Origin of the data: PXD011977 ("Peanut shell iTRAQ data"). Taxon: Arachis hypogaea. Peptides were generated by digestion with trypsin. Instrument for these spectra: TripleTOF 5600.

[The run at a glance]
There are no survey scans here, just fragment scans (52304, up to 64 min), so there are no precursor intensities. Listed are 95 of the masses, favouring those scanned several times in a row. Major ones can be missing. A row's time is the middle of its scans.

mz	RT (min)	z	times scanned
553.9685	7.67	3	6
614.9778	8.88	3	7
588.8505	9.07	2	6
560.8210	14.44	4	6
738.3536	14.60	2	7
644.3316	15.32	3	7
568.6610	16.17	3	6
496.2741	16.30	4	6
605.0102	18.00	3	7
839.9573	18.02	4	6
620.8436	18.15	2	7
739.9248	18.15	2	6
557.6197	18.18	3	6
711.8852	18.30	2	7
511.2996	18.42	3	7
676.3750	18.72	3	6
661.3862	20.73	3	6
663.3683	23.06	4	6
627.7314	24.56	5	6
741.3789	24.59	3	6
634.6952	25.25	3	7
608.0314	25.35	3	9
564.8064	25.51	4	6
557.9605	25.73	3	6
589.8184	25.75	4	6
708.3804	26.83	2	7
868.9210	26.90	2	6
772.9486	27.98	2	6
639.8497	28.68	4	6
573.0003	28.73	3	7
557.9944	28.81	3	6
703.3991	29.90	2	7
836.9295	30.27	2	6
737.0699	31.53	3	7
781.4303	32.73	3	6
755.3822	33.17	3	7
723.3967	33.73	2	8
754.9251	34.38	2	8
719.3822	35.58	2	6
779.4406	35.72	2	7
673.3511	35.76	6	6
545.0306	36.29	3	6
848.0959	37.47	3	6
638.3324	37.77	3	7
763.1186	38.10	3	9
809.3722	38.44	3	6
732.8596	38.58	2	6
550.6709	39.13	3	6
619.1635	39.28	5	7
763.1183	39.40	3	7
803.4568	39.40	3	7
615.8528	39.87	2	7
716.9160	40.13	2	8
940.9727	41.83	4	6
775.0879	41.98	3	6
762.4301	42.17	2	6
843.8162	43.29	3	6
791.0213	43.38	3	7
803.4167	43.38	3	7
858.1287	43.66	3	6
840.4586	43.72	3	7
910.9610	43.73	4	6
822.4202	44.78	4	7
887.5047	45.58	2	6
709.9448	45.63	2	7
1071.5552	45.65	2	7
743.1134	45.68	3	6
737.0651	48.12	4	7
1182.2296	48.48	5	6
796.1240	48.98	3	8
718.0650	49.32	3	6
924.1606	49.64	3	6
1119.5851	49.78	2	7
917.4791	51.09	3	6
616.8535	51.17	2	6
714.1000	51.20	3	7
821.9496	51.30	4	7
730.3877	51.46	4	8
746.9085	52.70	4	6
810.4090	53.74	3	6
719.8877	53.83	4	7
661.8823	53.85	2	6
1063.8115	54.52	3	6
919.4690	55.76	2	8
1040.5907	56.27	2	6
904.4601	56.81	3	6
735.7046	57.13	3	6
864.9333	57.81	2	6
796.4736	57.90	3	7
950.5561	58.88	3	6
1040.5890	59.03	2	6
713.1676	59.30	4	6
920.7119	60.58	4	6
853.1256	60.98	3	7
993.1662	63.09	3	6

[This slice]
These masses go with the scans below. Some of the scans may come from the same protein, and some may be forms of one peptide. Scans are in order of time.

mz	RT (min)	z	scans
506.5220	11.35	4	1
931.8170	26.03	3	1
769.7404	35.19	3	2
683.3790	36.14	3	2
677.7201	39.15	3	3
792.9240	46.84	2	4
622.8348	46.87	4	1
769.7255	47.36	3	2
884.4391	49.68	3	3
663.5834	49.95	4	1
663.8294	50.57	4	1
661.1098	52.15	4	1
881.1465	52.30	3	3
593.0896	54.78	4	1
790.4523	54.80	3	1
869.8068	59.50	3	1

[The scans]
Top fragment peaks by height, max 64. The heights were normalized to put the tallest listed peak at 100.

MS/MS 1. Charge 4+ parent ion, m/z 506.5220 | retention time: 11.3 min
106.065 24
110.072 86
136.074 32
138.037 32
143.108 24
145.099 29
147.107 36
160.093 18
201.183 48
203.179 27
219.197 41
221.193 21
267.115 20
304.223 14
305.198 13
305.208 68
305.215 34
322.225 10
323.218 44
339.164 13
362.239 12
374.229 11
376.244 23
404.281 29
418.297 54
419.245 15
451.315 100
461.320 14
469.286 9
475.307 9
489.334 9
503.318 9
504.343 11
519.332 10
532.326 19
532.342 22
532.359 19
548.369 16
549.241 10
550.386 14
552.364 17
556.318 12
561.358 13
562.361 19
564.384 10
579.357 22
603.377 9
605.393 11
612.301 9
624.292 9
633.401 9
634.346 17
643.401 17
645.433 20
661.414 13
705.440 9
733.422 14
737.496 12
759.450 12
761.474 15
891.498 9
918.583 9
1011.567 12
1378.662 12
Candidate: (+304.21)-LNINMHEQC(+57.02)QK(+304.21)
ID confidence: very low
Other possibilities: none close
Source protein: Serine aminopeptidase S33 domain-containing protein (Ahy_B01g054973, A0A445AUM7), if the peptide is right
Fragment annotation:
451.315	y1
1378.662	y8
418.297	b1
532.342	b2
645.433	b3
562.361	y2-NH3
624.292	y7-NH3 2+
504.343	a2
110.072	immonium H
305.215	tag ion

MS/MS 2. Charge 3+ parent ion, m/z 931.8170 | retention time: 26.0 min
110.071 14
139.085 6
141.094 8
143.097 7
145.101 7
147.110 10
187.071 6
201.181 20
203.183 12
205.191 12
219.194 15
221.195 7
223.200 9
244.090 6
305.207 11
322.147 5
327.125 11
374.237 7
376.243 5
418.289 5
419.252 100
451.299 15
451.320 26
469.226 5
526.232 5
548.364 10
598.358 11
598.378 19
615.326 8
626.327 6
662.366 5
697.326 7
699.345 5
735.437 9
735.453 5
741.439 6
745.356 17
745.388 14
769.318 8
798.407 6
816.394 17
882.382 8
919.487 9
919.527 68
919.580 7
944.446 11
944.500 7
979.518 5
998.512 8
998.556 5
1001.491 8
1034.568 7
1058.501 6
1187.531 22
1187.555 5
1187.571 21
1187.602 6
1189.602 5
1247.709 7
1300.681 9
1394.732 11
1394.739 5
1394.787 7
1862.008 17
Candidate: (+304.21)-NPNDAQGGEIVFGGVDPSHFK(+304.21)
ID confidence: high
Other possibilities: none close
Source protein: Aspartic proteinase (Ahy_A04g021191, A0A445DJY5)
Fragment annotation:
451.320	y1
598.378	y2
735.453	y3
919.527	y5
1034.568	y6
1394.739	y10
419.252	b1
745.388	b4
1001.491	b7
1058.501	b8
1187.555	b9
615.326	y9-H2O 2+
798.407	b5-H2O
244.090	internal-GGE
110.071	immonium H

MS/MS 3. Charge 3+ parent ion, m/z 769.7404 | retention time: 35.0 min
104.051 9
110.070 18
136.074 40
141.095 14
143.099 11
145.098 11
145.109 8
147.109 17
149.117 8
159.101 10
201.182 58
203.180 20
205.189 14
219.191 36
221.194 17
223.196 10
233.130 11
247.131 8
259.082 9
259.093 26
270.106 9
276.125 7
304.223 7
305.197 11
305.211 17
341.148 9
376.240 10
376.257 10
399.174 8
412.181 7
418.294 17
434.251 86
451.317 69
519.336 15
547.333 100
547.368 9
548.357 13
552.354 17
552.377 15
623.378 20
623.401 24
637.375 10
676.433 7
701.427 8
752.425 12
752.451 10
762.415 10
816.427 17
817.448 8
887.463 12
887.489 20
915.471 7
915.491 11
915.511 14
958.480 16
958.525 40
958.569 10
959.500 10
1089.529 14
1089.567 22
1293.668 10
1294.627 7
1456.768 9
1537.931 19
Candidate: (+304.21)-EIPGN(+0.98)AAMFGVYEATK(+304.21)
ID confidence: fairly high
Other possibilities: none close
Source protein: Mitochondrial carnitine/acylcarnitine carrier-like protein (Ahy_Scaffold1g107446, A0A444WVX3)
Fragment annotation:
451.317	y1
552.377	y2
623.401	y3
752.451	y4
915.511	y5
434.251	b1
547.333	b2
701.427	b4
816.427	b5
887.489	b6
958.525	b7
1089.567	b8
1293.668	b10
519.336	a2
341.148	internal-PGN(+0.98)A
104.051	immonium M
136.074	immonium Y

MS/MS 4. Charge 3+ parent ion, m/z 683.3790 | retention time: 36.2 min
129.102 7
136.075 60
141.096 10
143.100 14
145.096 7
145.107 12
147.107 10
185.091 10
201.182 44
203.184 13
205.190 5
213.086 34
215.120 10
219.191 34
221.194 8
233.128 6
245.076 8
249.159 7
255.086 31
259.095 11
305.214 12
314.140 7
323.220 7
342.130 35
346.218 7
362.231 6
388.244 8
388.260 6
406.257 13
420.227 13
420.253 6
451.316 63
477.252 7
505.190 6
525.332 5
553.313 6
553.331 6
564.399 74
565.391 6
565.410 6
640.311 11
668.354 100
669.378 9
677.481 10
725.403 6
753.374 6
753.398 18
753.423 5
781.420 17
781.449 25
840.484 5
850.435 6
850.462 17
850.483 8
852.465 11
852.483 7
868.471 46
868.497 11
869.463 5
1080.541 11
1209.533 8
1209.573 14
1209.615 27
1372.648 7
Candidate: (+304.21)-TFDLSPQDYILK(+304.21)
ID confidence: fairly high
Other possibilities: none close
Source protein: Aspartic proteinase (Ahy_A04g021191, A0A445DJY5)
Fragment annotation:
451.316	y1
564.399	y2
677.481	y3
406.257	b1
553.331	b2
668.354	b3
781.449	b4
868.471	b5
850.462	b5-H2O
525.332	a2
185.091	internal-SP
136.075	immonium Y
305.214	tag ion

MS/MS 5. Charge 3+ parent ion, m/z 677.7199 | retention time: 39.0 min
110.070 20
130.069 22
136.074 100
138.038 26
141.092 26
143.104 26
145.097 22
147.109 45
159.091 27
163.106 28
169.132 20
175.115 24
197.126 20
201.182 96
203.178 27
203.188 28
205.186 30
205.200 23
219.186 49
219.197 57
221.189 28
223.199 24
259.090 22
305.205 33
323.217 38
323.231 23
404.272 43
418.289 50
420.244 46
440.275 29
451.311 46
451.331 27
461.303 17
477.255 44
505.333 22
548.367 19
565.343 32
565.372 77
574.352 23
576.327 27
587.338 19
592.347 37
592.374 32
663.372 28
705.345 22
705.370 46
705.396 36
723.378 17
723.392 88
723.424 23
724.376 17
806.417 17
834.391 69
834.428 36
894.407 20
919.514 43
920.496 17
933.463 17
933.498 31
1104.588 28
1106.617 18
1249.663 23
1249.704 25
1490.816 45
Candidate: (+304.21)-ISSMPVVSFTIGGK(+304.21)
ID confidence: fairly high
Other possibilities: none close
Source protein: Aspartic proteinase (Ahy_A04g021191, A0A445DJY5)
Fragment annotation:
451.311	y1
565.372	y3
418.289	b1
505.333	b2
592.347	b3
723.392	b4
919.514	b6
574.352	b3-H2O
705.396	b4-H2O

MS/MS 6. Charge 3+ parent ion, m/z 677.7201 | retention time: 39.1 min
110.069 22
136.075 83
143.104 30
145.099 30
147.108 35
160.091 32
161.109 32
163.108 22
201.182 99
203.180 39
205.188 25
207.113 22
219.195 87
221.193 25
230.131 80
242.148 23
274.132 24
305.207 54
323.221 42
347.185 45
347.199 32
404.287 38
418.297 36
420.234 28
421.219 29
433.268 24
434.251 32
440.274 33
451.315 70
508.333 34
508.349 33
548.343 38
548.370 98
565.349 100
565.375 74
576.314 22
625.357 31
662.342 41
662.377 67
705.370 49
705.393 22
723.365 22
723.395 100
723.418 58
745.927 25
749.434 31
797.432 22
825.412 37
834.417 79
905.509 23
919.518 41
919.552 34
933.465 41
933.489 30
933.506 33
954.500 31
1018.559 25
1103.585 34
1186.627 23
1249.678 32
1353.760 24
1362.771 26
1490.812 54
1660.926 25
The same precursor as scan 5 and at about the same time. Shared peaks include that scan's b1, b4, b6 and y1.
Candidate: (+304.21)-ISSMPVVSFTIGGK(+304.21)
ID confidence: fairly high
Other possibilities: none close
Source protein: Aspartic proteinase (Ahy_A04g021191, A0A445DJY5)
Fragment annotation:
451.315	y1
508.333	y2
565.349	y3
418.297	b1
723.395	b4
919.518	b6
1353.760	b10
548.343	y3-NH3
705.393	b4-H2O

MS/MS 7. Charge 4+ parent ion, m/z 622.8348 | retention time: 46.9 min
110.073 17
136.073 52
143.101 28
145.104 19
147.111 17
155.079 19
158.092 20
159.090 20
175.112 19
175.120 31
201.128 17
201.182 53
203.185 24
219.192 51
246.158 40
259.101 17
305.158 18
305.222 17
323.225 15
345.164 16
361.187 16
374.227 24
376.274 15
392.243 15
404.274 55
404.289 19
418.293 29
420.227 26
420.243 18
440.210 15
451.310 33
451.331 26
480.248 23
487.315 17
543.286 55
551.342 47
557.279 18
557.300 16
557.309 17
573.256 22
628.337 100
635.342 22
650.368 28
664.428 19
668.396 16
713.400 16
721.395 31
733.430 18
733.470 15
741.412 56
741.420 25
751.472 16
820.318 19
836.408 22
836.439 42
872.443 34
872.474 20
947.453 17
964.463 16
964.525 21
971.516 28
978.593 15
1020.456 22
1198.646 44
Candidate: (+304.21)-DHAIMVNLAAALQN(+0.98)AGISAFR
ID confidence: fairly high
Other possibilities: none close
Source protein: Serine aminopeptidase S33 domain-containing protein (Ahy_B01g054973, A0A445AUM7)
Fragment annotation:
175.120	y1
480.248	y4
650.368	y6
721.395	y7
836.439	y8
420.243	b1
557.300	b2
628.337	b3
741.420	b4
872.474	b5
971.516	b6
543.286	b7 2+
1198.646	b8
635.342	b9 2+
158.092	y1-NH3
305.158	y2-NH3
947.453	y9-NH3
392.243	a1
110.073	immonium H

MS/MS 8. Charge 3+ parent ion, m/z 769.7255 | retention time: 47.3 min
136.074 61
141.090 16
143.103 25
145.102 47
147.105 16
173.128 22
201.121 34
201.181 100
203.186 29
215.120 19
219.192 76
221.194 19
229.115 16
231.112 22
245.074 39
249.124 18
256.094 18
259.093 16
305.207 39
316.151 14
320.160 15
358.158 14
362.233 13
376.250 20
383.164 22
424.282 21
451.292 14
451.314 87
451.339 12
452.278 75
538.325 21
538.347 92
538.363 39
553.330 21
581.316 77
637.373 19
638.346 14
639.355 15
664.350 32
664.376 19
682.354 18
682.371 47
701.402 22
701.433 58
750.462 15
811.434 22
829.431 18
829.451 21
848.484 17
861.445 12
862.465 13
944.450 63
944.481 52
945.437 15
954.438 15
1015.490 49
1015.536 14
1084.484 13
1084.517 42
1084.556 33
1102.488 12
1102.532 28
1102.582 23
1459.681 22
Candidate: (+304.21)-FETFDASLDEFYSK(+304.21)
ID confidence: high
Other possibilities: none close
Source protein: CCHC-type domain-containing protein (Ahy_B04g070039, A0A444ZEA5)
Fragment annotation:
451.314	y1
538.347	y2
701.402	y3
848.484	y4
682.354	y9 2+
452.278	b1
581.316	b2
682.371	b3
829.431	b4
944.481	b5
1015.490	b6
1102.532	b7
1459.681	b10
664.350	b3-H2O
811.434	b4-H2O
1084.517	b7-H2O
424.282	a1
553.330	a2
173.128	internal-SL-CO
201.121	internal-SL
229.115	internal-LD
245.074	internal-DE
316.151	internal-SLD
358.158	internal-LDE
136.074	immonium Y

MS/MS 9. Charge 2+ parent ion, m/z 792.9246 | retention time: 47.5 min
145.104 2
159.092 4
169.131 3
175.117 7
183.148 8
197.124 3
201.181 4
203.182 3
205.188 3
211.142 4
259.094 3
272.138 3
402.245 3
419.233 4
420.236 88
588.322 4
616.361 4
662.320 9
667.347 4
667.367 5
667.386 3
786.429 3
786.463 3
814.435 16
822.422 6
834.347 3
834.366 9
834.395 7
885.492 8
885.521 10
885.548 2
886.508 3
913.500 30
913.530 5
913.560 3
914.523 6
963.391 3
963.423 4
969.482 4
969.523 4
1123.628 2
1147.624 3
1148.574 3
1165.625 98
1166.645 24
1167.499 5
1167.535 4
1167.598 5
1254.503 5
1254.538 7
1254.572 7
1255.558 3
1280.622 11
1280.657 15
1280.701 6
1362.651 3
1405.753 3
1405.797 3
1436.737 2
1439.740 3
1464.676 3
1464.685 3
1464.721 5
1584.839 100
Candidate: (+304.21)-DPVFSFWLNR
ID confidence: high
Other possibilities: none close
Source protein: Aspartic proteinase (Ahy_A04g021191, A0A445DJY5)
Fragment annotation:
175.117	y1
402.245	y3
588.322	y4
822.422	y6
969.482	y7
1165.625	y9
420.236	b1
616.361	b3
272.138	y2-NH3
1147.624	y9-H2O
1148.574	y9-NH3
1584.839	precursor
159.092	immonium W

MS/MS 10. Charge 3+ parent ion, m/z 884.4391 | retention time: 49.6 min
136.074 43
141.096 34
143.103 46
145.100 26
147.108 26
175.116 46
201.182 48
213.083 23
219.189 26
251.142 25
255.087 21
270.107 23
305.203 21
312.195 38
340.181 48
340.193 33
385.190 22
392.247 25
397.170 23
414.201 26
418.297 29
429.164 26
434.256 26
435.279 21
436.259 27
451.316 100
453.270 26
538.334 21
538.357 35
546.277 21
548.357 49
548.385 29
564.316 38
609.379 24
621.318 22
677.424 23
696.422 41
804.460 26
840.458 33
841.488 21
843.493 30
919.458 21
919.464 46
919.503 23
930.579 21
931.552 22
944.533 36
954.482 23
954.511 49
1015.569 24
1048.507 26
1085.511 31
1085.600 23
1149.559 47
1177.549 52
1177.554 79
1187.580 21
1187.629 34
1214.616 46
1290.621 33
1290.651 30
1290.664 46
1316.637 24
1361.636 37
Candidate: (+304.21)-LRDDDEELFEMNYIEFIR
ID confidence: high
Other possibilities: none close
Source protein: Importin N-terminal domain-containing protein (Ahy_A06g027687, A0A445CPG8)
Fragment annotation:
175.116	y1
435.279	y3
564.316	y4
840.458	y6
954.511	y7
1361.636	y10
418.297	b1
804.460	b4
919.464	b5
1048.507	b6
1177.554	b7
1290.651	b8
1149.559	a7
136.074	immonium Y

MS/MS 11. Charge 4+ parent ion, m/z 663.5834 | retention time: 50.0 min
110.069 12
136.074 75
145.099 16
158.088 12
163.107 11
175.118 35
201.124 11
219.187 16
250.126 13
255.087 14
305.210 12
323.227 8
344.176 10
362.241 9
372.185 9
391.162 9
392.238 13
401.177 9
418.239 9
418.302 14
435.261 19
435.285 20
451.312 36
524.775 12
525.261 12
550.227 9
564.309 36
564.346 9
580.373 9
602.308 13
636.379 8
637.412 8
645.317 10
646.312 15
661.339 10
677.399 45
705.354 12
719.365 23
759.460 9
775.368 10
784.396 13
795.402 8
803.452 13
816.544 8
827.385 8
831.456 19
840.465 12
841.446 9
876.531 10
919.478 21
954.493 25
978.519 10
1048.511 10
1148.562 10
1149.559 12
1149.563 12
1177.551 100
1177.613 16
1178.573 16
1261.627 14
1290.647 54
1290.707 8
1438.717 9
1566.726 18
Same neutral mass as scan 10, at another charge and at about the same time. Shared peaks include that scan's b5, b6, b7, b8, y1, y4, y6 and y7.
Candidate: (+304.21)-LRDDDEELFEMNYIEFIR
ID confidence: fairly high
Other possibilities: none close
Source protein: Importin N-terminal domain-containing protein (Ahy_A06g027687, A0A445CPG8)
Fragment annotation:
175.118	y1
564.309	y4
677.399	y5
840.465	y6
954.493	y7
418.302	b1
919.478	b5
1048.511	b6
1177.551	b7
1290.647	b8
719.365	b9 2+
418.239	y3-NH3
775.368	b10-NH3 2+
1149.563	a7
136.074	immonium Y

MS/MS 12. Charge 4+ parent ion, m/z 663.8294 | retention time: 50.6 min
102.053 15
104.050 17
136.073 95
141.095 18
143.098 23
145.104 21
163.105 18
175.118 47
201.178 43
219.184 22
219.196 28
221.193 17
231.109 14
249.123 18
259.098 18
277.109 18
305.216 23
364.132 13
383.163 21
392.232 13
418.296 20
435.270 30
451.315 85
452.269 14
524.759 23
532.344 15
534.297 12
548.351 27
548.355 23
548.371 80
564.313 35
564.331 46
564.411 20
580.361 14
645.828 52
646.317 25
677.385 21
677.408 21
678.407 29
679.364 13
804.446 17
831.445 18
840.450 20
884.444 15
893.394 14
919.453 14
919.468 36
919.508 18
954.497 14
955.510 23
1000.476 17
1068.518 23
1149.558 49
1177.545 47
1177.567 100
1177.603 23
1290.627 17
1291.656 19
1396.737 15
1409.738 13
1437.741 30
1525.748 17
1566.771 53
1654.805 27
Candidate: (+304.21)-LRDDDEELFEMNYIEFIR picked at isotope +1
ID confidence: high
Other possibilities: none close
Source protein: Importin N-terminal domain-containing protein (Ahy_A06g027687, A0A445CPG8)
Fragment annotation:
175.118	y1
435.270	y3
564.313	y4
677.408	y5
840.450	y6
954.497	y7
418.296	b1
804.446	b4
919.468	b5
524.759	b6 2+
1177.567	b7
1290.627	b8
645.828	b8 2+
1437.741	b9
1566.771	b10
1068.518	y8-NH3
104.050	immonium M
136.073	immonium Y
678.407	y5 13C

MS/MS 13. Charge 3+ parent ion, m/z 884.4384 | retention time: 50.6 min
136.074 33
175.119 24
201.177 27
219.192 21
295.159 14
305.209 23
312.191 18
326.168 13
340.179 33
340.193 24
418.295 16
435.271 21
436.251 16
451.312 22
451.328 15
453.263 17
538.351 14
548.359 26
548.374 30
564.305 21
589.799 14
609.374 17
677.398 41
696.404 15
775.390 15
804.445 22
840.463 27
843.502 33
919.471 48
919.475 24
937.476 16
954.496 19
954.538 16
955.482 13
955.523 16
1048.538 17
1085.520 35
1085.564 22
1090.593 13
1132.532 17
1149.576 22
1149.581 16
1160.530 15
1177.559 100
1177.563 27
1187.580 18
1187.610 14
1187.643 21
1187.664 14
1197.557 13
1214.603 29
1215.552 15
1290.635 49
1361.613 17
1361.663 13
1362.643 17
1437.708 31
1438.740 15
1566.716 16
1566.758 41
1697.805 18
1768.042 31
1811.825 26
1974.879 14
Same precursor as scan 10. Recurring here: that scan's b7, b8, y1, y3, y4, y6, y7 and y10.
Candidate: (+304.21)-LRDDDEELFEMNYIEFIR
ID confidence: high
Other possibilities: none close
Source protein: Importin N-terminal domain-containing protein (Ahy_A06g027687, A0A445CPG8)
Fragment annotation:
175.119	y1
435.271	y3
564.305	y4
677.398	y5
840.463	y6
954.496	y7
1085.564	y8
1214.603	y9
1361.663	y10
418.295	b1
804.445	b4
919.475	b5
1048.538	b6
1177.563	b7
1290.635	b8
1437.708	b9
1566.758	b10
1697.805	b11
1811.825	b12
1974.879	b13
937.476	y7-NH3
1197.557	y9-NH3
1160.530	b7-NH3
136.074	immonium Y

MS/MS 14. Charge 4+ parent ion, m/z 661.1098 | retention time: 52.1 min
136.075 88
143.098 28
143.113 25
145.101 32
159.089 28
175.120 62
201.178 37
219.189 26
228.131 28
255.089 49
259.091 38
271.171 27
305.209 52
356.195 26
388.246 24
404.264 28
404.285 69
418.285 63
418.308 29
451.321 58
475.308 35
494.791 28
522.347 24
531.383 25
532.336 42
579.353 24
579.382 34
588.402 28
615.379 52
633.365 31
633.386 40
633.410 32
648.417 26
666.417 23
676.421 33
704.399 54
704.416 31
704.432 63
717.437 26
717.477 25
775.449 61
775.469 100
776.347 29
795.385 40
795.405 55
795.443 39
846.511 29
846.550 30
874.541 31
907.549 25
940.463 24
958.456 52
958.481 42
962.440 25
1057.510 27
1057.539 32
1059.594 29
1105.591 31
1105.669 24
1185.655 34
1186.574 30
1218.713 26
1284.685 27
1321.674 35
Candidate: (+304.21)-VATGAAVGGAIGGAVGAVYGTYDAIR
ID confidence: fairly high
Other possibilities: none close
Source protein: Reactive oxygen species modulator (Ahy_A10g046992, A0A445B162)
Fragment annotation:
175.120	y1
795.405	y7
958.481	y8
1057.539	y9
1284.685	y12
404.285	b1
633.386	b4
704.432	b5
775.469	b6
874.541	b7
940.463	y8-H2O
615.379	b4-H2O
136.075	immonium Y

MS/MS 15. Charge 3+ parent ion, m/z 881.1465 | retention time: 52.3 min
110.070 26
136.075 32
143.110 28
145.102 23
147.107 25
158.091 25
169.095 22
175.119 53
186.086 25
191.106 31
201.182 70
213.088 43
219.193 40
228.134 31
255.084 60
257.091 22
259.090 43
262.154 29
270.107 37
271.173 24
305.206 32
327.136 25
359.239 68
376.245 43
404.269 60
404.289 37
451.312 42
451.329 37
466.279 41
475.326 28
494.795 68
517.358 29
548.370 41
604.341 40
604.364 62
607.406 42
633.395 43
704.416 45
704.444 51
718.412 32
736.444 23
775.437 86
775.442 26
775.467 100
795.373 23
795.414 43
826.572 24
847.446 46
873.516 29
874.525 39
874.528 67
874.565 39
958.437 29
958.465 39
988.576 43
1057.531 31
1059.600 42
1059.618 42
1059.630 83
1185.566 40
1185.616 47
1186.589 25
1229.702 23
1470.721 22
Same neutral mass as scan 14, at another charge and at about the same time. Shared peaks include scan 14's b4, b5, b6, b7, y1, y7, y8 and y9.
Candidate: (+304.21)-VATGAAVGGAIGGAVGAVYGTYDAIR
ID confidence: high
Other possibilities: none close
Source protein: Reactive oxygen species modulator (Ahy_A10g046992, A0A445B162)
Fragment annotation:
175.119	y1
359.239	y3
795.414	y7
958.465	y8
1057.531	y9
475.326	b2
633.395	b4
704.416	b5
775.467	b6
874.528	b7
988.576	b9
1059.618	b10
1229.702	b12
158.091	y1-NH3
271.173	y2-NH3
847.446	y18-NH3 2+
548.370	a3
186.086	internal-GGA
228.134	internal-AVG
136.075	immonium Y

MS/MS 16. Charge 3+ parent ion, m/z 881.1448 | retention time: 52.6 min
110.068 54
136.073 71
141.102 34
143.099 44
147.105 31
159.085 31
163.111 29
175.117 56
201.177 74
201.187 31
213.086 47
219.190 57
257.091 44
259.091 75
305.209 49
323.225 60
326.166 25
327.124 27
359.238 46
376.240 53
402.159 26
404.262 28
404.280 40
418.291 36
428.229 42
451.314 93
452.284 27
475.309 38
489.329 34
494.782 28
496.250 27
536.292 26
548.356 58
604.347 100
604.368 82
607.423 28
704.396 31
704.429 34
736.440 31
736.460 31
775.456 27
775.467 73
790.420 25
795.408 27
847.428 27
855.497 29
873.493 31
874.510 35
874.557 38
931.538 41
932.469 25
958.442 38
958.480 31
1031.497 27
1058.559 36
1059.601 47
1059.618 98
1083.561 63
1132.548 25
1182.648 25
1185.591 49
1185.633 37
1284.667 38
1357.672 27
Same neutral mass as scan 14, in a different charge state and at about the same time. Recurring here: that scan's b1, b5, b6, y1, y7, y8 and y12.
Candidate: (+304.21)-VATGAAVGGAIGGAVGAVYGTYDAIR
ID confidence: fairly high
Other possibilities: none close
Source protein: Reactive oxygen species modulator (Ahy_A10g046992, A0A445B162)
Fragment annotation:
175.117	y1
359.238	y3
795.408	y7
958.480	y8
1185.591	y11
1284.667	y12
404.280	b1
475.309	b2
704.429	b5
775.467	b6
931.538	b8
1059.618	b10
847.428	y18-NH3 2+
136.073	immonium Y

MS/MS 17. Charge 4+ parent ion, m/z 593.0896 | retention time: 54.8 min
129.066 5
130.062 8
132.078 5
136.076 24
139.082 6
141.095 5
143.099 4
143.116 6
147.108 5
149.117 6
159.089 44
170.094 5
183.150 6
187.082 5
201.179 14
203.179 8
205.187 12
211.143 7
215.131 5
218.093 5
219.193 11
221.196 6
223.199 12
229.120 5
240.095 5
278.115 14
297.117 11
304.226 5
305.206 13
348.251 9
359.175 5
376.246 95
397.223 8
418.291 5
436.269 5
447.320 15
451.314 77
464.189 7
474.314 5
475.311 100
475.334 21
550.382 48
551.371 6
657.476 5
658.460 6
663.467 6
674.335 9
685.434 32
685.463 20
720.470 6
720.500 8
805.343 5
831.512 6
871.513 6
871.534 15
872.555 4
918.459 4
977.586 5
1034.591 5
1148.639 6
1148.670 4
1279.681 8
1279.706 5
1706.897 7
Candidate: (+304.21)-AVPLWYNMIEQGLVK(+304.21)
ID confidence: high
Other possibilities: none close
Source protein: Aspartic proteinase (Ahy_A04g021191, A0A445DJY5)
Fragment annotation:
451.314	y1
550.382	y2
663.467	y3
720.500	y4
977.586	y6
376.246	b1
475.311	b2
685.463	b4
871.534	b5
1034.591	b6
1148.639	b7
1279.681	b8
1706.897	b12
831.512	y5-NH3
348.251	a1
447.320	a2
183.150	internal-PL-CO
211.143	internal-PL
359.175	internal-NMI
397.223	internal-PLW
464.189	internal-WYN
136.076	immonium Y
159.089	immonium W

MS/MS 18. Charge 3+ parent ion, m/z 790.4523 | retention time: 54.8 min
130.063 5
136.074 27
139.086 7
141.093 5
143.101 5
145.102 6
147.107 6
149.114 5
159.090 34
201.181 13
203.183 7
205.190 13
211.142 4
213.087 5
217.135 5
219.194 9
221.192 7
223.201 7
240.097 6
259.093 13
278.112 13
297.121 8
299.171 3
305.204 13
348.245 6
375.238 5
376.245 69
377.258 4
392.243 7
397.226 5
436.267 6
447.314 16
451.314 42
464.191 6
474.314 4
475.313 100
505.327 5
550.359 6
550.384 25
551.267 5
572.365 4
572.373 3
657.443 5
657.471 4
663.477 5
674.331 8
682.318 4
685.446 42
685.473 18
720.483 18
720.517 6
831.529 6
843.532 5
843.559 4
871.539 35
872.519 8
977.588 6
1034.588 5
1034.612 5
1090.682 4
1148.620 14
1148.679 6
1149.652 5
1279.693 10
Same neutral mass as scan 17, at another charge and at about the same time. The peaks in common include scan 17's b6, b7, b8, y1, y2, y3, y4 and y6.
Candidate: (+304.21)-AVPLWYNMIEQGLVK(+304.21)
ID confidence: high
Other possibilities: none close
Source protein: Aspartic proteinase (Ahy_A04g021191, A0A445DJY5)
Fragment annotation:
451.314	y1
550.384	y2
663.477	y3
720.483	y4
977.588	y6
1090.682	y7
376.245	b1
475.313	b2
572.373	b3
685.446	b4
871.539	b5
1034.588	b6
1148.620	b7
1279.693	b8
831.529	y5-NH3
447.314	a2
843.532	a5
211.142	internal-PL
278.112	internal-YN
299.171	internal-QGL
464.191	internal-WYN
136.074	immonium Y
159.090	immonium W

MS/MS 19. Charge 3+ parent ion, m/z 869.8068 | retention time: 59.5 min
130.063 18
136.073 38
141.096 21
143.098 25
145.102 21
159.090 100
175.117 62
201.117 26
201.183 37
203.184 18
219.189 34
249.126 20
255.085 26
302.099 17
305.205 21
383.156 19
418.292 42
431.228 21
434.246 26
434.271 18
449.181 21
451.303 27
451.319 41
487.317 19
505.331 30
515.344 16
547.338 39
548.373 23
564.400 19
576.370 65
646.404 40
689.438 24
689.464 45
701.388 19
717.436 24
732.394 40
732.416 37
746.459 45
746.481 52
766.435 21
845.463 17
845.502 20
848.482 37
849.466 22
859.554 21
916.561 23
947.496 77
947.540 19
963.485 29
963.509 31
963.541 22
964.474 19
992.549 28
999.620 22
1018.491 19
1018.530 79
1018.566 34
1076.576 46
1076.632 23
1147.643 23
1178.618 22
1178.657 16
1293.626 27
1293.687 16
Candidate: (+304.21)-ISAIGLGTVDDNAIDFWNIIR
ID confidence: high
Other possibilities: none close
Source protein: Phosphoinositide phosphatase SAC9 (Ahy_A03g011431, A0A445DQQ3)
Fragment annotation:
175.117	y1
848.482	y6
963.509	y7
1076.576	y8
1147.643	y9
418.292	b1
505.331	b2
576.370	b3
689.438	b4
746.481	b5
859.554	b6
916.561	b7
487.317	b2-H2O
999.620	b8-H2O
548.373	a3
449.181	internal-DFW
159.090	immonium W

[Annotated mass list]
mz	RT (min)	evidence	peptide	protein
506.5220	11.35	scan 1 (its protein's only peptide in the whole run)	(+304.21)-LNINMHEQC(+57.02)QK(+304.21) (only a guess)	Serine aminopeptidase S33 domain-containing protein (A0A445AUM7), if the peptide is right (rests on one peptide)
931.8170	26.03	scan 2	(+304.21)-NPNDAQGGEIVFGGVDPSHFK(+304.21)	Aspartic proteinase (A0A445DJY5)
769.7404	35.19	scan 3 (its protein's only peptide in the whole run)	(+304.21)-EIPGN(+0.98)AAMFGVYEATK(+304.21)	Mitochondrial carnitine/acylcarnitine carrier-like protein (A0A444WVX3) (rests on one peptide)
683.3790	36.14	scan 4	(+304.21)-TFDLSPQDYILK(+304.21)	Aspartic proteinase (A0A445DJY5)
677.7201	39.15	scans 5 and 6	(+304.21)-ISSMPVVSFTIGGK(+304.21)	Aspartic proteinase (A0A445DJY5)
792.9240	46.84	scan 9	(+304.21)-DPVFSFWLNR	Aspartic proteinase (A0A445DJY5)
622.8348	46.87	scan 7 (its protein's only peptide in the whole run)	(+304.21)-DHAIMVNLAAALQN(+0.98)AGISAFR	Serine aminopeptidase S33 domain-containing protein (A0A445AUM7) (rests on one peptide)
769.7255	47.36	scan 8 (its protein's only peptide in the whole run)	(+304.21)-FETFDASLDEFYSK(+304.21)	CCHC-type domain-containing protein (A0A444ZEA5) (rests on one peptide)
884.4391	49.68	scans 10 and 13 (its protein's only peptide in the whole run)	(+304.21)-LRDDDEELFEMNYIEFIR	Importin N-terminal domain-containing protein (A0A445CPG8) (rests on one peptide)
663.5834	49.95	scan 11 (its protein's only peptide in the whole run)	(+304.21)-LRDDDEELFEMNYIEFIR	Importin N-terminal domain-containing protein (A0A445CPG8) (rests on one peptide)
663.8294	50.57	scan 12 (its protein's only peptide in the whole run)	(+304.21)-LRDDDEELFEMNYIEFIR picked at isotope +1	Importin N-terminal domain-containing protein (A0A445CPG8) (rests on one peptide)
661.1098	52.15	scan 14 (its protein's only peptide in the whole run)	(+304.21)-VATGAAVGGAIGGAVGAVYGTYDAIR	Reactive oxygen species modulator (A0A445B162) (rests on one peptide)
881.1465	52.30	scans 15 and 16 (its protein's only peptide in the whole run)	(+304.21)-VATGAAVGGAIGGAVGAVYGTYDAIR	Reactive oxygen species modulator (A0A445B162) (rests on one peptide)
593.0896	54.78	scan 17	(+304.21)-AVPLWYNMIEQGLVK(+304.21)	Aspartic proteinase (A0A445DJY5)
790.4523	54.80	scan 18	(+304.21)-AVPLWYNMIEQGLVK(+304.21)	Aspartic proteinase (A0A445DJY5)
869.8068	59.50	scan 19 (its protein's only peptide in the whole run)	(+304.21)-ISAIGLGTVDDNAIDFWNIIR	Phosphoinositide phosphatase SAC9 (A0A445DQQ3) (rests on one peptide)

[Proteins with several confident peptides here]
- Scans 2, 4, 5, 6, 9, 17 and 18: 5 peptides of Aspartic proteinase (Ahy_A04g021191, A0A445DJY5). These scans cover residues 217-262 and 443-468 of its 521 residues.